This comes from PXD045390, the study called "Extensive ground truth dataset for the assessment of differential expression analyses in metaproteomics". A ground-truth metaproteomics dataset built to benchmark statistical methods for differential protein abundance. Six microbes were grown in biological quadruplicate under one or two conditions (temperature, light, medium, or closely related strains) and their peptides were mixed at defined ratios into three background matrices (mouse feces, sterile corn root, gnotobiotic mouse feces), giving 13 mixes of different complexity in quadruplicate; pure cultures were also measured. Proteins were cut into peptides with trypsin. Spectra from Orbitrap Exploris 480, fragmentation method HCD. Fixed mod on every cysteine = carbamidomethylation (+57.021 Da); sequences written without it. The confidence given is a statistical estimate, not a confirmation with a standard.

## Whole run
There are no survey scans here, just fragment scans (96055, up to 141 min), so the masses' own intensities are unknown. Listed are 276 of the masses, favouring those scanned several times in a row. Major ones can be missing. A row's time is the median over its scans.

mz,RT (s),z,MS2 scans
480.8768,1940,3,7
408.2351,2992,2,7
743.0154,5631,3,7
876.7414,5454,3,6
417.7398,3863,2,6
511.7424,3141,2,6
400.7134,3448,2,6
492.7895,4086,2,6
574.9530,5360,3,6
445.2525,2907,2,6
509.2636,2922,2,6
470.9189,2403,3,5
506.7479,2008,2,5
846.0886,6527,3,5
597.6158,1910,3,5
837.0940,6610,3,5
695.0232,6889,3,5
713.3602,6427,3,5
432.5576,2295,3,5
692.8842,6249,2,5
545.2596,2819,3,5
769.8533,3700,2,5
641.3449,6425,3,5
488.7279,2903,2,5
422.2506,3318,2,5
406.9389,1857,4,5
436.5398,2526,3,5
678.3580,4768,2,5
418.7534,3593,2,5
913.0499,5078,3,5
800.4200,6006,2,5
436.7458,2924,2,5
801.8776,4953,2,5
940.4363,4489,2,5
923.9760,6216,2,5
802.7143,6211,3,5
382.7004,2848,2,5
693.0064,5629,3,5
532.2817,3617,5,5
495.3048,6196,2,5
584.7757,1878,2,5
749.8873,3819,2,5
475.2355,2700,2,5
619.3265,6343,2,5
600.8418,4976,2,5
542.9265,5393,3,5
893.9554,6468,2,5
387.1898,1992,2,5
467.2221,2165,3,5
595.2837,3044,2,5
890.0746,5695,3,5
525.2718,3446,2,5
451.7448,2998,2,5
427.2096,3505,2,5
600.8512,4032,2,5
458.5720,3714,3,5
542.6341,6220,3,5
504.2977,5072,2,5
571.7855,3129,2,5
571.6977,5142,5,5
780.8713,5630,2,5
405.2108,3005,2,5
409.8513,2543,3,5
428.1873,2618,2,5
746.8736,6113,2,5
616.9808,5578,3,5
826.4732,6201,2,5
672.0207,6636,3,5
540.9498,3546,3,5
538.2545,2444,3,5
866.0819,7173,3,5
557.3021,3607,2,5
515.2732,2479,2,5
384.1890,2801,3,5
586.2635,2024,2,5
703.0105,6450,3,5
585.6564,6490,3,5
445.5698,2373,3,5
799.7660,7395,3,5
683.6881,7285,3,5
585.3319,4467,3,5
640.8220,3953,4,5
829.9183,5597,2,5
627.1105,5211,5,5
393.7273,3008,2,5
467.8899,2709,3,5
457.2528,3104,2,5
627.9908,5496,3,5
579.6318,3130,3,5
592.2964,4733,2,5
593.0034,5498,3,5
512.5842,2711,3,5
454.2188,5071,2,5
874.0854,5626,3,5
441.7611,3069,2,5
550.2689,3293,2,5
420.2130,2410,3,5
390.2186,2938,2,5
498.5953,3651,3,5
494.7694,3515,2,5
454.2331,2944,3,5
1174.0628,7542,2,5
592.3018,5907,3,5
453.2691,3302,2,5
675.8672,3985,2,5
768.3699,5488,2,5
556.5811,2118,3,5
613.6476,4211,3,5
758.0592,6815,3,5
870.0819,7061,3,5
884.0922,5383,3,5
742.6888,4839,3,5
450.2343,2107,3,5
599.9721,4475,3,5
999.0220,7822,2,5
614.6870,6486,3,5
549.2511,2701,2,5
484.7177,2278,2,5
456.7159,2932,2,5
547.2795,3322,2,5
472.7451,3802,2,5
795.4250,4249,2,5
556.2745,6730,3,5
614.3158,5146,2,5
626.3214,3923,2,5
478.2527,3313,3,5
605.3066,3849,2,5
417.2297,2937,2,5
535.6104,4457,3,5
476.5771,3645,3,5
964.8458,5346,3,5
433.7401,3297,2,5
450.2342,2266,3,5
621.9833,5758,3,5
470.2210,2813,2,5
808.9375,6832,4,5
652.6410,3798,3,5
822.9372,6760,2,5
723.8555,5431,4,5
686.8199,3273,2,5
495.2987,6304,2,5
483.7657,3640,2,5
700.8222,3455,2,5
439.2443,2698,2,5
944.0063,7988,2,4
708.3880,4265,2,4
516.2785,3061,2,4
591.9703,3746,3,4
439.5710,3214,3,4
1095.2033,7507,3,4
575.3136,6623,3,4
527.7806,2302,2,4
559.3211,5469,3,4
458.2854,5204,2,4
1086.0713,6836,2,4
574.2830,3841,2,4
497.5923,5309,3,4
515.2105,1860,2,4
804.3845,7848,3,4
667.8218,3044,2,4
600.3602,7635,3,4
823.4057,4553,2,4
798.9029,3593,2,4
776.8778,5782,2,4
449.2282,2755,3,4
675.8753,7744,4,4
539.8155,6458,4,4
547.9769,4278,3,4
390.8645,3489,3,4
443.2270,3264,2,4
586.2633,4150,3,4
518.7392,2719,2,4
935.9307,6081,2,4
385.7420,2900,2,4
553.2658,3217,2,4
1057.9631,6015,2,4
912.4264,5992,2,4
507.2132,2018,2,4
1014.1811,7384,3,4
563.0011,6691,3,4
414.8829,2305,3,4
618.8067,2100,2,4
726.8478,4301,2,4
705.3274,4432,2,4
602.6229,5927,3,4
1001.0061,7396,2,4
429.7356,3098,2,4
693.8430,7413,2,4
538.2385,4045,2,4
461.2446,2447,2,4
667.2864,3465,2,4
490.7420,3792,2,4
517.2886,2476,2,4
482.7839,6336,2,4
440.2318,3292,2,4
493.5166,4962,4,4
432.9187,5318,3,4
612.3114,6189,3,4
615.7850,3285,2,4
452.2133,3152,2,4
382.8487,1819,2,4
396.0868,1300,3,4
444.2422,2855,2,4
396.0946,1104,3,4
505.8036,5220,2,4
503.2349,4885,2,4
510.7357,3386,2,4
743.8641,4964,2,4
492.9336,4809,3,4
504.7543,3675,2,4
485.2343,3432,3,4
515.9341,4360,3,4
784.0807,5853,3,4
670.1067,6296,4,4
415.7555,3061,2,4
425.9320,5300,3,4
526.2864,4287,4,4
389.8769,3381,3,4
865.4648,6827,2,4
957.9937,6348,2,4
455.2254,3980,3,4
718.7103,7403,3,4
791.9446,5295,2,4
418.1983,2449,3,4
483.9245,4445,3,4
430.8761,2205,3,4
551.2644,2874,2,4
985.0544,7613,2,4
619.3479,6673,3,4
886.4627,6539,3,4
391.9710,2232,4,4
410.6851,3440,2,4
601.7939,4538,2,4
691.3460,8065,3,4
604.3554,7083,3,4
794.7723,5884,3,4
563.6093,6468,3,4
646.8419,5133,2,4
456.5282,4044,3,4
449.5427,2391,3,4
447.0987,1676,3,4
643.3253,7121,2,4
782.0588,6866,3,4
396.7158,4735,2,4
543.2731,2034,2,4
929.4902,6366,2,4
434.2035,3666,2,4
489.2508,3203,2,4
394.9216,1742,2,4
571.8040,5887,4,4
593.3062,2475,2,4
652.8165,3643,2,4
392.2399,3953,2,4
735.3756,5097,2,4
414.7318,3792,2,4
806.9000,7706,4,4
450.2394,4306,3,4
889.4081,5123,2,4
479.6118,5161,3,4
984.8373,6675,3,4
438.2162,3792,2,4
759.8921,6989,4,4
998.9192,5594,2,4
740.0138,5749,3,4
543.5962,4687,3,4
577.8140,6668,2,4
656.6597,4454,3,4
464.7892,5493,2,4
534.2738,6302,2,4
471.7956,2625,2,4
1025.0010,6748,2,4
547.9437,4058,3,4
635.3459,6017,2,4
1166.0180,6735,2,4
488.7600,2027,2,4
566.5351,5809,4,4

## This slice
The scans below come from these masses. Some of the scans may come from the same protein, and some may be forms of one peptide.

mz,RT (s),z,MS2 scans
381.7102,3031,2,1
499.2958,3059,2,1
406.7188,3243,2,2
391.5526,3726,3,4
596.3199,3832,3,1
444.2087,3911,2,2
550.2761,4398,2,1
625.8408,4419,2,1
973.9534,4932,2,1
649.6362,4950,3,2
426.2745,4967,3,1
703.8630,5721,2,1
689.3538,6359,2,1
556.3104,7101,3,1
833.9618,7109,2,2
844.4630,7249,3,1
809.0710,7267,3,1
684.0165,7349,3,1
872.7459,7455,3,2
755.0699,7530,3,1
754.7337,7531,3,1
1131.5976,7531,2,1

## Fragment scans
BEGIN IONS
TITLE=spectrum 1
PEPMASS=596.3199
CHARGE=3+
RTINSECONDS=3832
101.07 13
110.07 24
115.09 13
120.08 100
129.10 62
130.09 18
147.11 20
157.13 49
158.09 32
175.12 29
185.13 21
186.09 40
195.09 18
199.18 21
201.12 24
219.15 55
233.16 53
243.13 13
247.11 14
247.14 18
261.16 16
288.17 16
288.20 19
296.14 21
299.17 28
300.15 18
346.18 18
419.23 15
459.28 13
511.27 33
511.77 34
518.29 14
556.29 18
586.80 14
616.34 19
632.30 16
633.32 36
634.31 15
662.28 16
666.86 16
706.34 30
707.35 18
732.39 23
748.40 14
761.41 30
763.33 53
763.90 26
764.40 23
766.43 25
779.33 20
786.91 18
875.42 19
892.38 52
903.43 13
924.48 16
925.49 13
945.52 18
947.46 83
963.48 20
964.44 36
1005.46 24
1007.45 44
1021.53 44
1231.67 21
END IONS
Candidates, best first:
* FLGHTPIPYKDVAGSGK: 0.99
Ion assignments:
110.07 → H immonium
120.08 → F immonium
129.10 → y1-H2O
130.09 → y1-NH3
147.11 → y1
233.16 → a2
261.16 → b2
296.14 → int. GHT
419.23 → y5
511.27 → y10²⁺
511.77 → y10²⁺+i
518.29 → y6
556.29 → b5
616.34 → y12²⁺
633.32 → y7
666.86 → y13²⁺
761.41 → y8
763.90 → y15²⁺
766.43 → b7
924.48 → y9
1021.53 → y10
1231.67 → y12

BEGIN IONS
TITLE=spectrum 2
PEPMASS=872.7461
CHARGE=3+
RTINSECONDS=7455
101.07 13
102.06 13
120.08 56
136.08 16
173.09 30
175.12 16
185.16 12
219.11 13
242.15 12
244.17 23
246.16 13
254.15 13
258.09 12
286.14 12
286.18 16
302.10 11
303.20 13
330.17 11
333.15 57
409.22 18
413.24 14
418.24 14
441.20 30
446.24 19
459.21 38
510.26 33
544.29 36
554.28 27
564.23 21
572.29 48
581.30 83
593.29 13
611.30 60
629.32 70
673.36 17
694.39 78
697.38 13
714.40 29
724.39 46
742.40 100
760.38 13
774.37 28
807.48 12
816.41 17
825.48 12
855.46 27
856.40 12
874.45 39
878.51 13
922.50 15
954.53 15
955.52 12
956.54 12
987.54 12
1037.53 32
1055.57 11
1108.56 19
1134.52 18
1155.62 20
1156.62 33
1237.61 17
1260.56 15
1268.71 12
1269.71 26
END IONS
Candidates, best first:
* AFNLPCIETEGFEADDIIATYAR: 0.99
Ion assignments:
102.06 → E immonium
120.08 → F immonium
136.08 → Y immonium
175.12 → y1
219.11 → b2
246.16 → y2
286.18 → int. IAT
302.10 → int. ADD
333.15 → b3
409.22 → y3
413.24 → int. DIIA
418.24 → a4
446.24 → b4
510.26 → y4
581.30 → y5
694.39 → y6
807.48 → y7
816.41 → b7
922.50 → y8
1037.53 → y9
1108.56 → y10
1237.61 → y11

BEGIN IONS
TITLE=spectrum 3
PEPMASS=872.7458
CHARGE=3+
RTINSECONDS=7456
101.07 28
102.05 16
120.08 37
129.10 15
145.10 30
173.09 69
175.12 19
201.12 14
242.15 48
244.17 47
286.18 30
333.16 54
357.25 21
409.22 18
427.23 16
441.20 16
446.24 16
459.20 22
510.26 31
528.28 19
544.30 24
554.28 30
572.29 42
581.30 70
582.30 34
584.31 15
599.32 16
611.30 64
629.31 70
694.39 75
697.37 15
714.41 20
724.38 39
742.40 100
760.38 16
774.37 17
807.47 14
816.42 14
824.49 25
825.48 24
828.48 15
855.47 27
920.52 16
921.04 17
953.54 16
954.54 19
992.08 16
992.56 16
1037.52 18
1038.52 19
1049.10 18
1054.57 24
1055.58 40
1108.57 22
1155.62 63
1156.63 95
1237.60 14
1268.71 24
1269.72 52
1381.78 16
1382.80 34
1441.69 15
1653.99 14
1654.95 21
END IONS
The same precursor as scan 2 and at about the same time. Recurring here: that scan's y3, y4, y5, y6, y7, y9, y10 and y11.
Candidates, best first:
* AFNLPCIETEGFEADDIIATYAR: 0.99
Ion assignments:
102.05 → E immonium
120.08 → F immonium
175.12 → y1
286.18 → int. IAT
333.16 → b3
409.22 → y3
446.24 → b4
510.26 → y4
581.30 → y5
694.39 → y6
807.47 → y7
816.42 → b7
1037.52 → y9
1038.52 → y9+i
1108.57 → y10
1237.60 → y11
1441.69 → y13

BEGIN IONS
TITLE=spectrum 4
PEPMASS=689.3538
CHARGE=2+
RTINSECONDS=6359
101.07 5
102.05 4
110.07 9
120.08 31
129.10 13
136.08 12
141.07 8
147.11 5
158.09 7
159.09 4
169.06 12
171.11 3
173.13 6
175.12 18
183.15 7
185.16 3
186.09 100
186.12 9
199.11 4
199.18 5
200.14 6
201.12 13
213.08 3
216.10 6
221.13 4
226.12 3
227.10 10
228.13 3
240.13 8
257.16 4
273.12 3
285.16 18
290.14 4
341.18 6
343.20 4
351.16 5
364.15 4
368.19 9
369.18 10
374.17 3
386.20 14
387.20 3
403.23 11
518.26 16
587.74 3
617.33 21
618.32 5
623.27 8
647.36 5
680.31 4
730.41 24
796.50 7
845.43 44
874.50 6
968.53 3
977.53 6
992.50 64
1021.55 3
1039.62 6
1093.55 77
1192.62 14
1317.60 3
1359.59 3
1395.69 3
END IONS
Candidates, best first:
* ANVTFDLVDIDR: 0.99
Ion assignments:
120.08 → F immonium
158.09 → a2
169.06 → b2-NH3
173.13 → int. VT-CO
175.12 → y1
186.09 → b2
201.12 → int. VT
257.16 → a3
285.16 → b3
364.15 → int. TFD
368.19 → b4-H2O
369.18 → b4-NH3
386.20 → b4
403.23 → y3
518.26 → y4
617.33 → y5
730.41 → y6
845.43 → y7
992.50 → y8
1093.55 → y9
1192.62 → y10

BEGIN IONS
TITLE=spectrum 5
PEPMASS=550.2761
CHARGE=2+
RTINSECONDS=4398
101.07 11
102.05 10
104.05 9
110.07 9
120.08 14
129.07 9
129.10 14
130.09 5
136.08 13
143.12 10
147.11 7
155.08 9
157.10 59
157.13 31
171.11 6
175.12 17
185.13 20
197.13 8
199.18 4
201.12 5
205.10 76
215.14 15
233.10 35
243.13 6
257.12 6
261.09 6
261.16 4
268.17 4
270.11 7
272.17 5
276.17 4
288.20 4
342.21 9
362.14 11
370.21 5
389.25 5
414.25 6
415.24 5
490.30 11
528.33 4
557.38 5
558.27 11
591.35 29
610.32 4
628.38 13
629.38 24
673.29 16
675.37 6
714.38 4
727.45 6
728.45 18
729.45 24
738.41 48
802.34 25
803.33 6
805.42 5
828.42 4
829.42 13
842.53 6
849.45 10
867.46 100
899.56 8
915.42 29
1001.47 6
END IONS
Candidates, best first:
* TMEFTTLTR: 0.99
Ion assignments:
102.05 → E immonium
104.05 → M immonium
120.08 → F immonium
175.12 → y1
197.13 → int. TL-H2O
205.10 → a2
215.14 → int. TL
233.10 → b2
261.09 → int. ME
276.17 → y2
362.14 → b3
389.25 → y3
490.30 → y4
591.35 → y5
738.41 → y6
849.45 → y7-H2O
867.46 → y7
Probably mixed in: AGAGLVTIAAPR (2+, m/z 548.83): b2 129.07, b4 257.12, y2 272.17, b5 370.21, y4 414.25, y6 628.38, y7 727.45

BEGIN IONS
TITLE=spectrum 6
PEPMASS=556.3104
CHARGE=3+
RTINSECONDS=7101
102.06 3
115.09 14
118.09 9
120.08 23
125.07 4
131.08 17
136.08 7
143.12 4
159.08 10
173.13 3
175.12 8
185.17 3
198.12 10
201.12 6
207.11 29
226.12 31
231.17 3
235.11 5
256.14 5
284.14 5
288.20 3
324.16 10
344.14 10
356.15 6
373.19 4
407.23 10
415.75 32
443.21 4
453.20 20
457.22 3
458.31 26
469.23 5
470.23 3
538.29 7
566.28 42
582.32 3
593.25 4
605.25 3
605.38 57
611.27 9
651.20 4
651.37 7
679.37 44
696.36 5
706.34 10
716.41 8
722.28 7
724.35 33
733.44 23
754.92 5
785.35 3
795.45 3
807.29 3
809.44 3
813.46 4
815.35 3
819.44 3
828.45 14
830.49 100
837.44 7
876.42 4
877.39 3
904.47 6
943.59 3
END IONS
Candidates, best first:
* SAPPEELIPQFGLIR: 0.99
Ion assignments:
102.06 → E immonium
120.08 → F immonium
131.08 → a2
159.08 → b2
175.12 → y1
198.12 → int. PQ-CO
226.12 → int. PQ
288.20 → y2
324.16 → int. PPE
356.15 → int. PEE
373.19 → int. PQF
407.23 → y7-NH3²⁺
415.75 → y7²⁺
453.20 → int. PPEE
458.31 → y4
566.28 → int. PPEEL
582.32 → int. PEELI
593.25 → b6-H2O
605.38 → y5
611.27 → b6
679.37 → int. PPEELI
696.36 → a7
706.34 → b7-H2O
716.41 → y6-NH3
724.35 → b7
733.44 → y6
754.92 → y13²⁺
809.44 → a8
813.46 → y7-NH3
830.49 → y7
837.44 → b8

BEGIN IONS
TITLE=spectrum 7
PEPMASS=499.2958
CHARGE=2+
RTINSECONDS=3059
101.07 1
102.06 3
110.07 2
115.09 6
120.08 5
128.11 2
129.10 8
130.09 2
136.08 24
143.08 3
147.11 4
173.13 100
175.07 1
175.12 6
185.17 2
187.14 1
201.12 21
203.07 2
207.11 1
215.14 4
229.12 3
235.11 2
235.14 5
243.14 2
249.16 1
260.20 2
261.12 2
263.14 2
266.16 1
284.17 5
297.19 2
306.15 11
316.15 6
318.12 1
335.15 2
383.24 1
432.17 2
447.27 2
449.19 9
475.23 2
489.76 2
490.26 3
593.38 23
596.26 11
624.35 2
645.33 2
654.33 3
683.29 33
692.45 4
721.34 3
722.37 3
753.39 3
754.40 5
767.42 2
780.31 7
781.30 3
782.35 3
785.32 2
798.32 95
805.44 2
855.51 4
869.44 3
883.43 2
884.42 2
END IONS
Candidates, best first:
* AAYVPLVHK: 0.99
Ion assignments:
110.07 → H immonium
115.09 → a2
129.10 → y1-H2O
130.09 → y1-NH3
136.08 → Y immonium
143.08 → b2
147.11 → y1
266.16 → y2-H2O
284.17 → y2
297.19 → y5²⁺
306.15 → b3
383.24 → y3
593.38 → y5
692.45 → y6
855.51 → y7
Probably mixed in: SLDSFNCR (2+, m/z 499.72): y1 175.12, b2 201.12, b3 316.15, y2 335.15, y3 449.19, y4 596.26, y5 683.29, y6 798.32

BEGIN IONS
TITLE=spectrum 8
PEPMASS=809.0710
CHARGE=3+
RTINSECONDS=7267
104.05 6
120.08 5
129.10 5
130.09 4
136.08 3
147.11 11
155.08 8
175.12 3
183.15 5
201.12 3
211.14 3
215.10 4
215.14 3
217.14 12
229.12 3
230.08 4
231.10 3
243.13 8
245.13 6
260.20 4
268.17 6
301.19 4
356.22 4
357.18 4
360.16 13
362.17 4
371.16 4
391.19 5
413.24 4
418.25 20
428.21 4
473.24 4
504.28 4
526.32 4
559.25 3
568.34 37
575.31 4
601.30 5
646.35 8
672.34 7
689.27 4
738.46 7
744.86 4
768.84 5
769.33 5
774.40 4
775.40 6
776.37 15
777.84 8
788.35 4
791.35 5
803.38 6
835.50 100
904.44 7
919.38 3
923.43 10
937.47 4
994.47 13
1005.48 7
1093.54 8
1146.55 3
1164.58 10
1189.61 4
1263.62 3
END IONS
Candidates, best first:
* MIDLQAMTGDSVDNVPGIPGIGPK: 0.99
Ion assignments:
104.05 → M immonium
129.10 → y1-H2O
130.09 → y1-NH3
147.11 → y1
155.08 → int. PG
183.15 → int. IP-CO
201.12 → int. ID-CO
211.14 → int. IP
215.10 → int. VD
217.14 → a2
229.12 → int. ID
230.08 → int. DN
245.13 → b2
268.17 → int. PGI
301.19 → y3
357.18 → int. DLQ
360.16 → b3
418.25 → y9²⁺
428.21 → int. DLQA
473.24 → b4
568.34 → y6
601.30 → b5
672.34 → b6
803.38 → b7
835.50 → y9
904.44 → b8

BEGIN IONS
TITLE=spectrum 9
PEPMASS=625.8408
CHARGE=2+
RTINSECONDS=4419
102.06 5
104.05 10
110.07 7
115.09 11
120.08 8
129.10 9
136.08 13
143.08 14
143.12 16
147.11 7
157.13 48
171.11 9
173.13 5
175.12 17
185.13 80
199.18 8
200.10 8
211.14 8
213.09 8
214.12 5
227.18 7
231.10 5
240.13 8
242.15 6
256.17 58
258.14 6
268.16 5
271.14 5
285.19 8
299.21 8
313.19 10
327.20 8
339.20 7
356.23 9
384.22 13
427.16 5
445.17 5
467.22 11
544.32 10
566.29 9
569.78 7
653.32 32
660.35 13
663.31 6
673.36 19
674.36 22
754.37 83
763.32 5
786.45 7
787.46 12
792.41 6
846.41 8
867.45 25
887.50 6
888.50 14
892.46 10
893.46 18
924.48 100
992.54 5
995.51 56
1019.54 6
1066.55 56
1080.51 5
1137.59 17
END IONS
Candidates, best first:
* LAAAGLTSVYER: 0.99
Ion assignments:
102.06 → E immonium
115.09 → int. AA-CO
136.08 → Y immonium
143.08 → int. AA
143.12 → int. GL-CO
157.13 → a2
171.11 → int. GL
175.12 → y1
185.13 → b2
200.10 → int. AAG
214.12 → int. AAA
242.15 → int. AGL
256.17 → b3
271.14 → int. AAAG
299.21 → a4
313.19 → int. AAGL
327.20 → b4
356.23 → a5
384.22 → b5
467.22 → y3
566.29 → y4
653.32 → y5
754.37 → y6
867.45 → y7
924.48 → y8
995.51 → y9
1066.55 → y10
1137.59 → y11
Probably mixed in: ETMTIEAAINR (2+, m/z 624.82): b2 231.10, y5 544.32, y6 673.36, y7 786.45, y8 887.50

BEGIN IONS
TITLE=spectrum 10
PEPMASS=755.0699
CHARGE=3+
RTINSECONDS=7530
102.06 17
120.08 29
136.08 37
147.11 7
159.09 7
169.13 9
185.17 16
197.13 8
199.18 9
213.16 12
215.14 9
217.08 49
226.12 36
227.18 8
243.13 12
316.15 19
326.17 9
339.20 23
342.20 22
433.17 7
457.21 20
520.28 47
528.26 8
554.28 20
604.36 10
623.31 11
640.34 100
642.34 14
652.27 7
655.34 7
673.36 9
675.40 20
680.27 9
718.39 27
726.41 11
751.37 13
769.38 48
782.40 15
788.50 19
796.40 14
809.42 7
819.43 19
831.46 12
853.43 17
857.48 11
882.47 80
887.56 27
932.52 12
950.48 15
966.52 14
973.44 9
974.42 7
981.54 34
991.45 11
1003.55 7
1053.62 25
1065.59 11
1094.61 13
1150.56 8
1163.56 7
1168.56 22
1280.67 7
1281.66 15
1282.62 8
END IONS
Candidates, best first:
* TDVPLDLDLDALVLEPQNGPK via the M+1 peak: 0.90
Ion assignments:
102.06 → E immonium
147.11 → y1
217.08 → b2
316.15 → b3
326.17 → int. PLD
342.20 → int. LDL
554.28 → int. PLDLD
623.31 → b6-H2O
640.34 → y6
751.37 → y7-H2O
769.38 → y7
882.47 → y8
981.54 → y9
1094.61 → y10
1150.56 → b11-H2O
1168.56 → b11
1280.67 → y12
1281.66 → b12

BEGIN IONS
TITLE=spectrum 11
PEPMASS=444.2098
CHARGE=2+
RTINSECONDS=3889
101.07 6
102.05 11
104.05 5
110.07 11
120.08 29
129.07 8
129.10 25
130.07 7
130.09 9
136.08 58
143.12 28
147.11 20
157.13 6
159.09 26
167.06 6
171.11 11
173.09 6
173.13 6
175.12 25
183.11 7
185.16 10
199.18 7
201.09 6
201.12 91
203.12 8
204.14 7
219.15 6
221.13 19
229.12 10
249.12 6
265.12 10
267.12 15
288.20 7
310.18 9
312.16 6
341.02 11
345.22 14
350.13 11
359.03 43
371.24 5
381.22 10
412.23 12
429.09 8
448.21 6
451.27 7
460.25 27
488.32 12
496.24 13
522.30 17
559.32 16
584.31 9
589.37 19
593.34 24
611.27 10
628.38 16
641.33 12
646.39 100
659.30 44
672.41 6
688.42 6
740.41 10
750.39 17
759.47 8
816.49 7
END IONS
Candidates, best first:
* DLYDAYK: 0.90
Ion assignments:
129.10 → y1-H2O
130.09 → y1-NH3
136.08 → Y immonium
147.11 → y1
201.12 → a2
229.12 → b2
310.18 → y2
350.13 → int. YDA
381.22 → y3
496.24 → y4
659.30 → y5
Probably mixed in: AGIGTSLIR (2+, m/z 444.27): b2 129.07, y1 175.12, y2 288.20, y4 488.32, y5 589.37, y6 646.39, y7 759.47, y8 816.49

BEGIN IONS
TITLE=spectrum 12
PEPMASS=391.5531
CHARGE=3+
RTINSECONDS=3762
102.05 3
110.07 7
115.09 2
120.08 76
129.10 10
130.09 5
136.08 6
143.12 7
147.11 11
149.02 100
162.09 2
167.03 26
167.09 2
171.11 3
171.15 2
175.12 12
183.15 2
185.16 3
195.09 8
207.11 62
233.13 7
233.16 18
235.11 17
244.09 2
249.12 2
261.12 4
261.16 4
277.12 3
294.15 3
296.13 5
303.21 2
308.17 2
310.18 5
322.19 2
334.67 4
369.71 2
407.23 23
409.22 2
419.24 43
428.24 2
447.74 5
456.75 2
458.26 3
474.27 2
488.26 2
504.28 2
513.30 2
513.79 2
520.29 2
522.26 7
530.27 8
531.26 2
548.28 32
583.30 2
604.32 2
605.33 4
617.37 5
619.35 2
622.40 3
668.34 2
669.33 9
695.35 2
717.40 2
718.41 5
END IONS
Relative to scan 1, the neutral mass is about 614.30 Da lighter. Recurring here: that scan's b2 and y1. Shifted by that mass, divided by the ion's charge: scan 1's y9 to 310.18 (y2 here), y10 to 407.23 (y3 here), y12 to 617.37 (y5 here), y15²⁺ to 456.75 (y8²⁺ here).
Candidates, best first:
* FLGHTPIPYK: 0.99
Ion assignments:
110.07 → H immonium
120.08 → F immonium
129.10 → y1-H2O
130.09 → y1-NH3
136.08 → Y immonium
147.11 → y1
233.16 → a2
261.16 → b2
296.13 → int. GHT
308.17 → int. LGH
310.18 → y2
407.23 → y3
409.22 → int. LGHT
419.24 → y7-H2O²⁺
428.24 → y7²⁺
447.74 → y8-H2O²⁺
456.75 → y8²⁺
504.28 → y9-H2O²⁺
513.30 → y9²⁺
617.37 → y5
718.41 → y6

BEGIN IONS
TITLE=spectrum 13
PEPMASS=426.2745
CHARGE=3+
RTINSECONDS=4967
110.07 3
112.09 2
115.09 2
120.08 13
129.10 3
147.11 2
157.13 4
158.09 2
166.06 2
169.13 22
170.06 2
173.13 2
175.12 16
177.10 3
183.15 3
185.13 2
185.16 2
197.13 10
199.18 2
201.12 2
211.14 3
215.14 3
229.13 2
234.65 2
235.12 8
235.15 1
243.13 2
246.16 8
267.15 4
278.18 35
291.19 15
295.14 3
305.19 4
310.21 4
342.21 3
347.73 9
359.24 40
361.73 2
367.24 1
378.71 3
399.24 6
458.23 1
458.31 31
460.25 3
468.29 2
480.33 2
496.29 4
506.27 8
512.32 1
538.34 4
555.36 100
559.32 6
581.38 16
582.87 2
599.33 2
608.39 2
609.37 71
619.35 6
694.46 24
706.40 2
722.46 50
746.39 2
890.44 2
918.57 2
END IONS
Candidates, best first:
* LERPLLPVLAR: 0.99
Ion assignments:
112.09 → R-NH3 immonium
157.13 → int. LA-CO
158.09 → y1-NH3
169.13 → int. PV-CO
175.12 → y1
183.15 → int. PL-CO
185.13 → int. LA
197.13 → int. PV
211.14 → int. PL
215.14 → a2
229.13 → y2-NH3
243.13 → b2
246.16 → y2
278.18 → y5²⁺
305.19 → b5²⁺
310.21 → int. LPV
342.21 → y3-NH3
359.24 → y3
361.73 → b6²⁺
367.24 → int. RPL
399.24 → b3
458.31 → y4
468.29 → a4
480.33 → int. RPLL
496.29 → b4
538.34 → y5-NH3
555.36 → y5
581.38 → a5
609.37 → b5
694.46 → a6
722.46 → b6
918.57 → b8

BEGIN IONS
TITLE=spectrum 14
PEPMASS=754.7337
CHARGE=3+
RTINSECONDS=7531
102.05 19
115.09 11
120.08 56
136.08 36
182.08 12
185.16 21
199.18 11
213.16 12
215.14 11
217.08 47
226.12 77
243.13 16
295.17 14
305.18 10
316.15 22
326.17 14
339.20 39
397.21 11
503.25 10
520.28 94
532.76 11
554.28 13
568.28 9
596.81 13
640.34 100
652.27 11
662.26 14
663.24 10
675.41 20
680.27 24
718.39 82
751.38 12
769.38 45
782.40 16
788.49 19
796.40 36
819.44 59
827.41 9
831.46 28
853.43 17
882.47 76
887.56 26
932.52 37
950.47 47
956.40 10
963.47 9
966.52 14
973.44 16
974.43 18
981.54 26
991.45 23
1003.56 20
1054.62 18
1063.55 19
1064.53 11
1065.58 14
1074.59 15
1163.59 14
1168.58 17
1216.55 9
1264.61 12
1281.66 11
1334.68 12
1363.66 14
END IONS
Candidates, best first:
* TDVPLDLDLDALVLEPQNGPK: 0.90
Ion assignments:
102.05 → E immonium
217.08 → b2
316.15 → b3
326.17 → int. PLD
554.28 → int. PLDLD
640.34 → y6
751.38 → y7-H2O
769.38 → y7
882.47 → y8
981.54 → y9
1168.58 → b11
1281.66 → b12

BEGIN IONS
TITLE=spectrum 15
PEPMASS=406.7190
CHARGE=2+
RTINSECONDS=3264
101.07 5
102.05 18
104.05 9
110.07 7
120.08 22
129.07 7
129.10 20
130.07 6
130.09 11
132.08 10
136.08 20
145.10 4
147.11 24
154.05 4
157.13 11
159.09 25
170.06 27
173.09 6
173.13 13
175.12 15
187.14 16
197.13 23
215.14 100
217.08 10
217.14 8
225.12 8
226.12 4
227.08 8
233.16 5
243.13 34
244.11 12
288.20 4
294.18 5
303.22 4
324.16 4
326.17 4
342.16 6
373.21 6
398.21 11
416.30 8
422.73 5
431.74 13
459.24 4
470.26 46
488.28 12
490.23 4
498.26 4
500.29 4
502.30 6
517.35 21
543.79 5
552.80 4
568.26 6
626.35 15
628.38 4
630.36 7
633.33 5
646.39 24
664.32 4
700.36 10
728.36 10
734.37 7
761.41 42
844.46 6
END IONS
Candidates, best first:
* WGVPPEK: 0.85
* something else: 0.15
Ion assignments:
102.05 → E immonium
129.10 → y1-H2O
130.09 → y1-NH3
147.11 → y1
159.09 → W immonium
244.11 → b2
373.21 → y3
398.21 → prec-NH3²⁺
470.26 → y4
626.35 → y6
Probably mixed in: IEITDETLRK (3+, m/z 406.56): b2 243.13, y2 303.22, y3 416.30, y4 517.35, y5 646.39, y6 761.41

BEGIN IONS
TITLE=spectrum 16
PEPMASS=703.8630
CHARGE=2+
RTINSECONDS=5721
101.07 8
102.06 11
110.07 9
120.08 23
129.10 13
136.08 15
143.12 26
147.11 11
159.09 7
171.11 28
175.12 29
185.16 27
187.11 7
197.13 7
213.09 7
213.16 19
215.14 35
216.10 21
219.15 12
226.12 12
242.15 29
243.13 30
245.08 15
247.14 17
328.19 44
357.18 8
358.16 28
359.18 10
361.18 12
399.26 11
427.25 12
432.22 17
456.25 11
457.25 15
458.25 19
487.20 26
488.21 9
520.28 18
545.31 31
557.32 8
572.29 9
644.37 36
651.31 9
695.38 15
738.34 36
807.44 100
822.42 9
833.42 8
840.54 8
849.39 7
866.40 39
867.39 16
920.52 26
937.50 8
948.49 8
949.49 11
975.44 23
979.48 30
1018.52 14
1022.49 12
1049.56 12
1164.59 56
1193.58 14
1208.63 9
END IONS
Candidates, best first:
* LEDEIYVLAGER: 0.99
Ion assignments:
102.06 → E immonium
136.08 → Y immonium
175.12 → y1
215.14 → a2
242.15 → int. LAG
243.13 → b2
358.16 → b3
361.18 → y3
432.22 → y4
487.20 → b4
545.31 → y5
644.37 → y6
807.44 → y7
920.52 → y8
1049.56 → y9
1164.59 → y10

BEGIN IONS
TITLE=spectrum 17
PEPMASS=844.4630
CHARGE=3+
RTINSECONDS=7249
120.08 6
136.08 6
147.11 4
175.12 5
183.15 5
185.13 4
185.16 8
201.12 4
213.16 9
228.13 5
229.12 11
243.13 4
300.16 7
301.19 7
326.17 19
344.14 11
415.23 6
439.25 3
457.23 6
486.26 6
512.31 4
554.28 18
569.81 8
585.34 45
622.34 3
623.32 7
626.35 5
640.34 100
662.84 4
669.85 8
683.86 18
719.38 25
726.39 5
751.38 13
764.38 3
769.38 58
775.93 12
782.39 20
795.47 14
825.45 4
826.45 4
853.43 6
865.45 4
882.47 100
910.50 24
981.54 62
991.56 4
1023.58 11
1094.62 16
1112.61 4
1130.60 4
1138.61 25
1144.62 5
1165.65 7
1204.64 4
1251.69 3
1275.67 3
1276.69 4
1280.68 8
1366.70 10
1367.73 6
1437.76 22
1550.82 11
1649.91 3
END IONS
Relative to scan 14, the neutral mass is about 269.19 Da heavier. The peaks in common include scan 14's y6, y7, y8 and y9. Moved by the same mass: that scan's b2 to 486.26 (b4 here), b3 to 585.34 (b5 here), b11 to 1437.76 (b13 here), b12 to 1550.82 (b14 here).
Candidates, best first:
* LRTDVPLDLDLDALVLEPQNGPK: 0.99
Ion assignments:
147.11 → y1
185.13 → int. AL
185.16 → int. LV-CO
201.12 → int. LD-CO
213.16 → int. LV
229.12 → int. LD
243.13 → int. LE
300.16 → int. LDA
301.19 → y3
326.17 → int. PLD
344.14 → int. DLD
415.23 → y4
439.25 → int. PLDL
457.23 → int. LDLD
486.26 → b4
554.28 → int. PLDLD
569.81 → b10²⁺
585.34 → b5
623.32 → y6-NH3
626.35 → b11²⁺
640.34 → y6
683.86 → b12²⁺
719.38 → b13²⁺
751.38 → y7-H2O
769.38 → y7
775.93 → b14²⁺
795.47 → b7
825.45 → b15²⁺
865.45 → y8-NH3
882.47 → y8
910.50 → b8
981.54 → y9
1023.58 → b9
1094.62 → y10
1138.61 → b10
1165.65 → y11
1251.69 → b11
1280.68 → y12
1437.76 → b13
1550.82 → b14
1649.91 → b15

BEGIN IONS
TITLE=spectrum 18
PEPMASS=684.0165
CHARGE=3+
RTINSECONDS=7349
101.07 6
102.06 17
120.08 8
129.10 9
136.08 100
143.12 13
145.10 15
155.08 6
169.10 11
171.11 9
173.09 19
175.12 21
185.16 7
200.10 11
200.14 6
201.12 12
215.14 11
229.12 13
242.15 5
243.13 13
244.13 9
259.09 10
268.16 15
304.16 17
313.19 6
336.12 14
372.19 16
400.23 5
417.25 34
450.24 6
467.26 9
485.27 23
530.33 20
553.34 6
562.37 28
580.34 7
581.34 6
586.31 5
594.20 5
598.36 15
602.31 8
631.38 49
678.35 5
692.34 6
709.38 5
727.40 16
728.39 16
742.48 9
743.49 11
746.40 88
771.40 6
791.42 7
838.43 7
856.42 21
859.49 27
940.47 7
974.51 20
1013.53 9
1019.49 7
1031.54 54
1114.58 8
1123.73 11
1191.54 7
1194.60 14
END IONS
Candidates, best first:
* TAAQLLEEYGDLDTLLER: 0.99
Ion assignments:
101.07 → Q immonium
102.06 → E immonium
136.08 → Y immonium
145.10 → a2
155.08 → b2-H2O
173.09 → b2
175.12 → y1
200.10 → int. AQ
201.12 → int. DL-CO
215.14 → int. TL
229.12 → int. DL
242.15 → int. QL
243.13 → int. LE
244.13 → b3
259.09 → int. EE
304.16 → y2
313.19 → int. AQL
336.12 → int. YGD
372.19 → b4
417.25 → y3
467.26 → b5-H2O
485.27 → b5
530.33 → y4
580.34 → b6-H2O
598.36 → b6
631.38 → y5
709.38 → b7-H2O
727.40 → b7
728.39 → y6-H2O
746.40 → y6
838.43 → b8-H2O
859.49 → y7
974.51 → y8
1013.53 → y9-H2O
1031.54 → y9
1191.54 → b11
1194.60 → y10

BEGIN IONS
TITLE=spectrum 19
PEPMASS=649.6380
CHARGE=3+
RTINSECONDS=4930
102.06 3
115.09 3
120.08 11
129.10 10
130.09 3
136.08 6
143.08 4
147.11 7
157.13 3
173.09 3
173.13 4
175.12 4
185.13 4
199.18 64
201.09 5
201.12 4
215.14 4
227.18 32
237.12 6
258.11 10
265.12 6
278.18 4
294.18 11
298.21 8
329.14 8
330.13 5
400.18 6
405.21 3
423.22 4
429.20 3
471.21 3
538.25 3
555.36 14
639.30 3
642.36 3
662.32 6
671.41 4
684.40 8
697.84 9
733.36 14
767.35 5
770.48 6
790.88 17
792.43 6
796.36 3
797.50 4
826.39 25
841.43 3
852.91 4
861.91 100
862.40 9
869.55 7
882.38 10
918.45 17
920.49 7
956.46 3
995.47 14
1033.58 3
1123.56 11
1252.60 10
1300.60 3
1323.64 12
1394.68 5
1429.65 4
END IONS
Candidates, best first:
* VAEACDCDASAIEPAIVR: 0.60
* something else: 0.40
Ion assignments:
102.06 → E immonium
175.12 → y1
278.18 → y5²⁺
555.36 → y5
684.40 → y6
Probably mixed in: LLAADAAAEKLDQTDEFK (3+, m/z 650.33): y1 147.11, b2 227.18, y2 294.18, b3 298.21, y3 423.22, y4 538.25, y5 639.30, y6 767.35, y8 995.47, y9 1123.56, y10 1252.60, y11 1323.64, y12 1394.68

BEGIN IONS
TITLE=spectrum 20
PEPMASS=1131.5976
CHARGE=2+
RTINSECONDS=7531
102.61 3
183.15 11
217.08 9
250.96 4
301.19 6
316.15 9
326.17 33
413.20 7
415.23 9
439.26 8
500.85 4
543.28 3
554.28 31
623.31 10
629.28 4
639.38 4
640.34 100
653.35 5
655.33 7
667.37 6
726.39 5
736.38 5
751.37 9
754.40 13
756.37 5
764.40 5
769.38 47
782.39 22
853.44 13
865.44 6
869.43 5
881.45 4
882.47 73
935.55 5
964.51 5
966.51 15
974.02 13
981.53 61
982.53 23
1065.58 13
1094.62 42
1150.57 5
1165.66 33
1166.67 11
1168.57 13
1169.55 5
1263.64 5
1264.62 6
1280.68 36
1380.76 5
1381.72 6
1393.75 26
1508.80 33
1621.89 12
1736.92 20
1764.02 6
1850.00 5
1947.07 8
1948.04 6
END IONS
The same neutral mass as scan 14, in a different charge state and at about the same time. The peaks in common include scan 14's b2, b3, b11, y6, y7, y8 and y9.
Candidates, best first:
* TDVPLDLDLDALVLEPQNGPK: 0.99
Ion assignments:
217.08 → b2
301.19 → y3
316.15 → b3
326.17 → int. PLD
413.20 → b4
415.23 → y4
439.26 → int. PLDL
543.28 → y5
554.28 → int. PLDLD
623.31 → b6-H2O
640.34 → y6
736.38 → b7-H2O
751.37 → y7-H2O
754.40 → b7
769.38 → y7
865.44 → y8-NH3
869.43 → b8
882.47 → y8
964.51 → b9-H2O
974.02 → y18²⁺
981.53 → y9
982.53 → b9
1094.62 → y10
1150.57 → b11-H2O
1165.66 → y11
1168.57 → b11
1263.64 → b12-H2O
1280.68 → y12
1393.75 → y13
1508.80 → y14
1621.89 → y15
1736.92 → y16
1850.00 → y17
1947.07 → y18

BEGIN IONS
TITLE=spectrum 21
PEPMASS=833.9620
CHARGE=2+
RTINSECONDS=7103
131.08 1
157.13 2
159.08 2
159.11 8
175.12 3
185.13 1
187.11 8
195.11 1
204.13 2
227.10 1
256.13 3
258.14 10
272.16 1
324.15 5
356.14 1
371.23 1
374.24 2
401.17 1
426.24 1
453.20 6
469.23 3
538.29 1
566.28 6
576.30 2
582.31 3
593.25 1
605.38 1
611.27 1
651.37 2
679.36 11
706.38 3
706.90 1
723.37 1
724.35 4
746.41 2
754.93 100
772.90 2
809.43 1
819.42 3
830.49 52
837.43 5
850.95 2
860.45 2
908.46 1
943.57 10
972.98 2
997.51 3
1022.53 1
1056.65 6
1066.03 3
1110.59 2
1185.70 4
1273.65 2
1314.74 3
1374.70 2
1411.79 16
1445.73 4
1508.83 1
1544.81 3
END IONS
The same neutral mass as scan 6, in a different charge state and at about the same time. The peaks in common include scan 6's b2, b6, b7, b8, y1, y5, y7 and y13²⁺.
Candidates, best first:
* SAPPEELIPQFGLIR: 0.99
Ion assignments:
131.08 → a2
159.08 → b2
175.12 → y1
195.11 → int. PP
227.10 → int. PE
256.13 → b3
324.15 → int. PPE
356.14 → int. PEE
453.20 → int. PPEE
469.23 → int. PEEL
566.28 → int. PPEEL
582.31 → int. PEELI
593.25 → b6-H2O
605.38 → y5
611.27 → b6
679.36 → int. PPEELI
724.35 → b7
746.41 → y13-NH3²⁺
754.93 → y13²⁺
809.43 → a8
819.42 → b8-H2O
830.49 → y7
837.43 → b8
943.57 → y8
1056.65 → y9
1185.70 → y10
1314.74 → y11
1411.79 → y12
Probably mixed in: SVALSVEDGVVATYIHNAVSDGLGK (3+, m/z 834.44): b2 187.11, y2 204.13, b3 258.14, b4 371.23, y4 374.24, y6 576.30, y9 860.45, y10 997.51, y11 1110.59, y12 1273.65, y13 1374.70, y14 1445.73, y15 1544.81

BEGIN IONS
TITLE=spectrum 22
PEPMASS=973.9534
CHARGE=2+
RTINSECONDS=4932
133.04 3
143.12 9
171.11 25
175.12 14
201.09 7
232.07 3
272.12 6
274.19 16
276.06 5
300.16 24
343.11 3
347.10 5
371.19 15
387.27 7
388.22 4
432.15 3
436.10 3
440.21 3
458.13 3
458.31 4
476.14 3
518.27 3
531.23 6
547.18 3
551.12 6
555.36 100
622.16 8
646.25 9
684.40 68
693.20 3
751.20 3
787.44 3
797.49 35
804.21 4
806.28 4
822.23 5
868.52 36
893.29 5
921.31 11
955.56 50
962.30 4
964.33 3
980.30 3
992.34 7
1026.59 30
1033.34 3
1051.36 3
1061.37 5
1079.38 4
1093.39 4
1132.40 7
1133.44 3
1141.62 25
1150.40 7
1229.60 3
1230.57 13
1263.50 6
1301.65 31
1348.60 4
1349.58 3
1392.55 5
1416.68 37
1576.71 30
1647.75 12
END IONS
Candidates, best first:
* VAEACDCDASAIEPAIVR: 0.99
Ion assignments:
133.04 → C(cam) immonium
143.12 → a2
171.11 → b2
175.12 → y1
201.09 → int. AE
232.07 → int. AC
272.12 → int. AEA
274.19 → y2
276.06 → int. CD
300.16 → b3
347.10 → int. ACD
371.19 → b4
387.27 → y3
432.15 → int. AEAC
436.10 → int. CDC
458.31 → y4
476.14 → int. EACD
531.23 → b5
551.12 → int. CDCD
555.36 → y5
646.25 → b6
684.40 → y6
797.49 → y7
806.28 → b7
868.52 → y8
921.31 → b8
955.56 → y9
992.34 → b9
1026.59 → y10
1061.37 → b10-H2O
1079.38 → b10
1132.40 → b11-H2O
1141.62 → y11
1150.40 → b11
1263.50 → b12
1301.65 → y12
1392.55 → b13
1416.68 → y13
1576.71 → y14
1647.75 → y15

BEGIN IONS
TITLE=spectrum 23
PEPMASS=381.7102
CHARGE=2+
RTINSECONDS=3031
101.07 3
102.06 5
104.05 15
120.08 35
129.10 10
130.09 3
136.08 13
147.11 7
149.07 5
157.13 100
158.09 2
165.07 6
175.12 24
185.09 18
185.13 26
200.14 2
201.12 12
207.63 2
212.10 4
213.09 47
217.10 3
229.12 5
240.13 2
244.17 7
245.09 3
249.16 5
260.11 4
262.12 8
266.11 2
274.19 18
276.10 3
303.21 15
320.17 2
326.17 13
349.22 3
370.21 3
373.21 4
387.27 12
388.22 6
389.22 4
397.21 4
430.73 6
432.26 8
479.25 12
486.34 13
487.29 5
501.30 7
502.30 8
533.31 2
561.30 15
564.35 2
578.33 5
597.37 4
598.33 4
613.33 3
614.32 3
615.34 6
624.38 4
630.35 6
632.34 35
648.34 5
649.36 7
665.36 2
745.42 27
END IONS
Candidates, best first:
* FNIGSPK: 0.90
Ion assignments:
120.08 → F immonium
129.10 → y1-H2O
130.09 → y1-NH3
147.11 → y1
244.17 → y2
245.09 → b2-NH3
262.12 → b2
370.21 → y4-H2O
388.22 → y4
501.30 → y5
598.33 → y6-NH3
Probably mixed in: ALPDLAEEKR (3+, m/z 381.21): y1 175.12, b2 185.13, y2 303.21, b4 397.21, y3 432.26, y4 561.30, y5 632.34, y6 745.42

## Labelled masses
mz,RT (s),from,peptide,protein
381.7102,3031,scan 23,FNIGSPK,polA
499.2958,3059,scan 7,AAYVPLVHK,polA
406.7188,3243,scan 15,WGVPPEK,polA
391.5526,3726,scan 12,FLGHTPIPYK,polA
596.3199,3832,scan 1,FLGHTPIPYKDVAGSGK,polA
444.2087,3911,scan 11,DLYDAYK,polA
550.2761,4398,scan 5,TMEFTTLTR,polA
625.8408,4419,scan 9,LAAAGLTSVYER,polA
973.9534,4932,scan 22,VAEACDCDASAIEPAIVR,polA
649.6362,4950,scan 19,VAEACDCDASAIEPAIVR (uncertain),"polA, if the peptide is right"
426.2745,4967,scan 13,LERPLLPVLAR,polA
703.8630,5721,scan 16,LEDEIYVLAGER,polA
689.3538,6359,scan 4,ANVTFDLVDIDR,polA
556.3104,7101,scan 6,SAPPEELIPQFGLIR,polA
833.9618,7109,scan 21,SAPPEELIPQFGLIR,polA
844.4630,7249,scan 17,LRTDVPLDLDLDALVLEPQNGPK,polA
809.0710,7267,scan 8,MIDLQAMTGDSVDNVPGIPGIGPK,polA
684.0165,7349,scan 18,TAAQLLEEYGDLDTLLER,polA
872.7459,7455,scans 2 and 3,AFNLPCIETEGFEADDIIATYAR,polA
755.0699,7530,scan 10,TDVPLDLDLDALVLEPQNGPK via the M+1 peak,polA
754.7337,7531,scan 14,TDVPLDLDLDALVLEPQNGPK,polA
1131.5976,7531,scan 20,TDVPLDLDLDALVLEPQNGPK,polA

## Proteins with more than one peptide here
- Scans 1, 2, 3, 4, 5, 6, 7, 8, 9, 10, 11, 12, 13, 14, 15, 16, 17, 18, 20, 21, 22 and 23: 18 peptides of DNA polymerase I (polA, Q9S1G2, Rhizobium leguminosarum). These scans cover residues 95-101, 105-119, 124-146, 192-240, 269-291, 298-306, 308-325, 455-463, 547-575, 598-620 and 647-665 of its 1016 residues. Scan 19 may belong here too.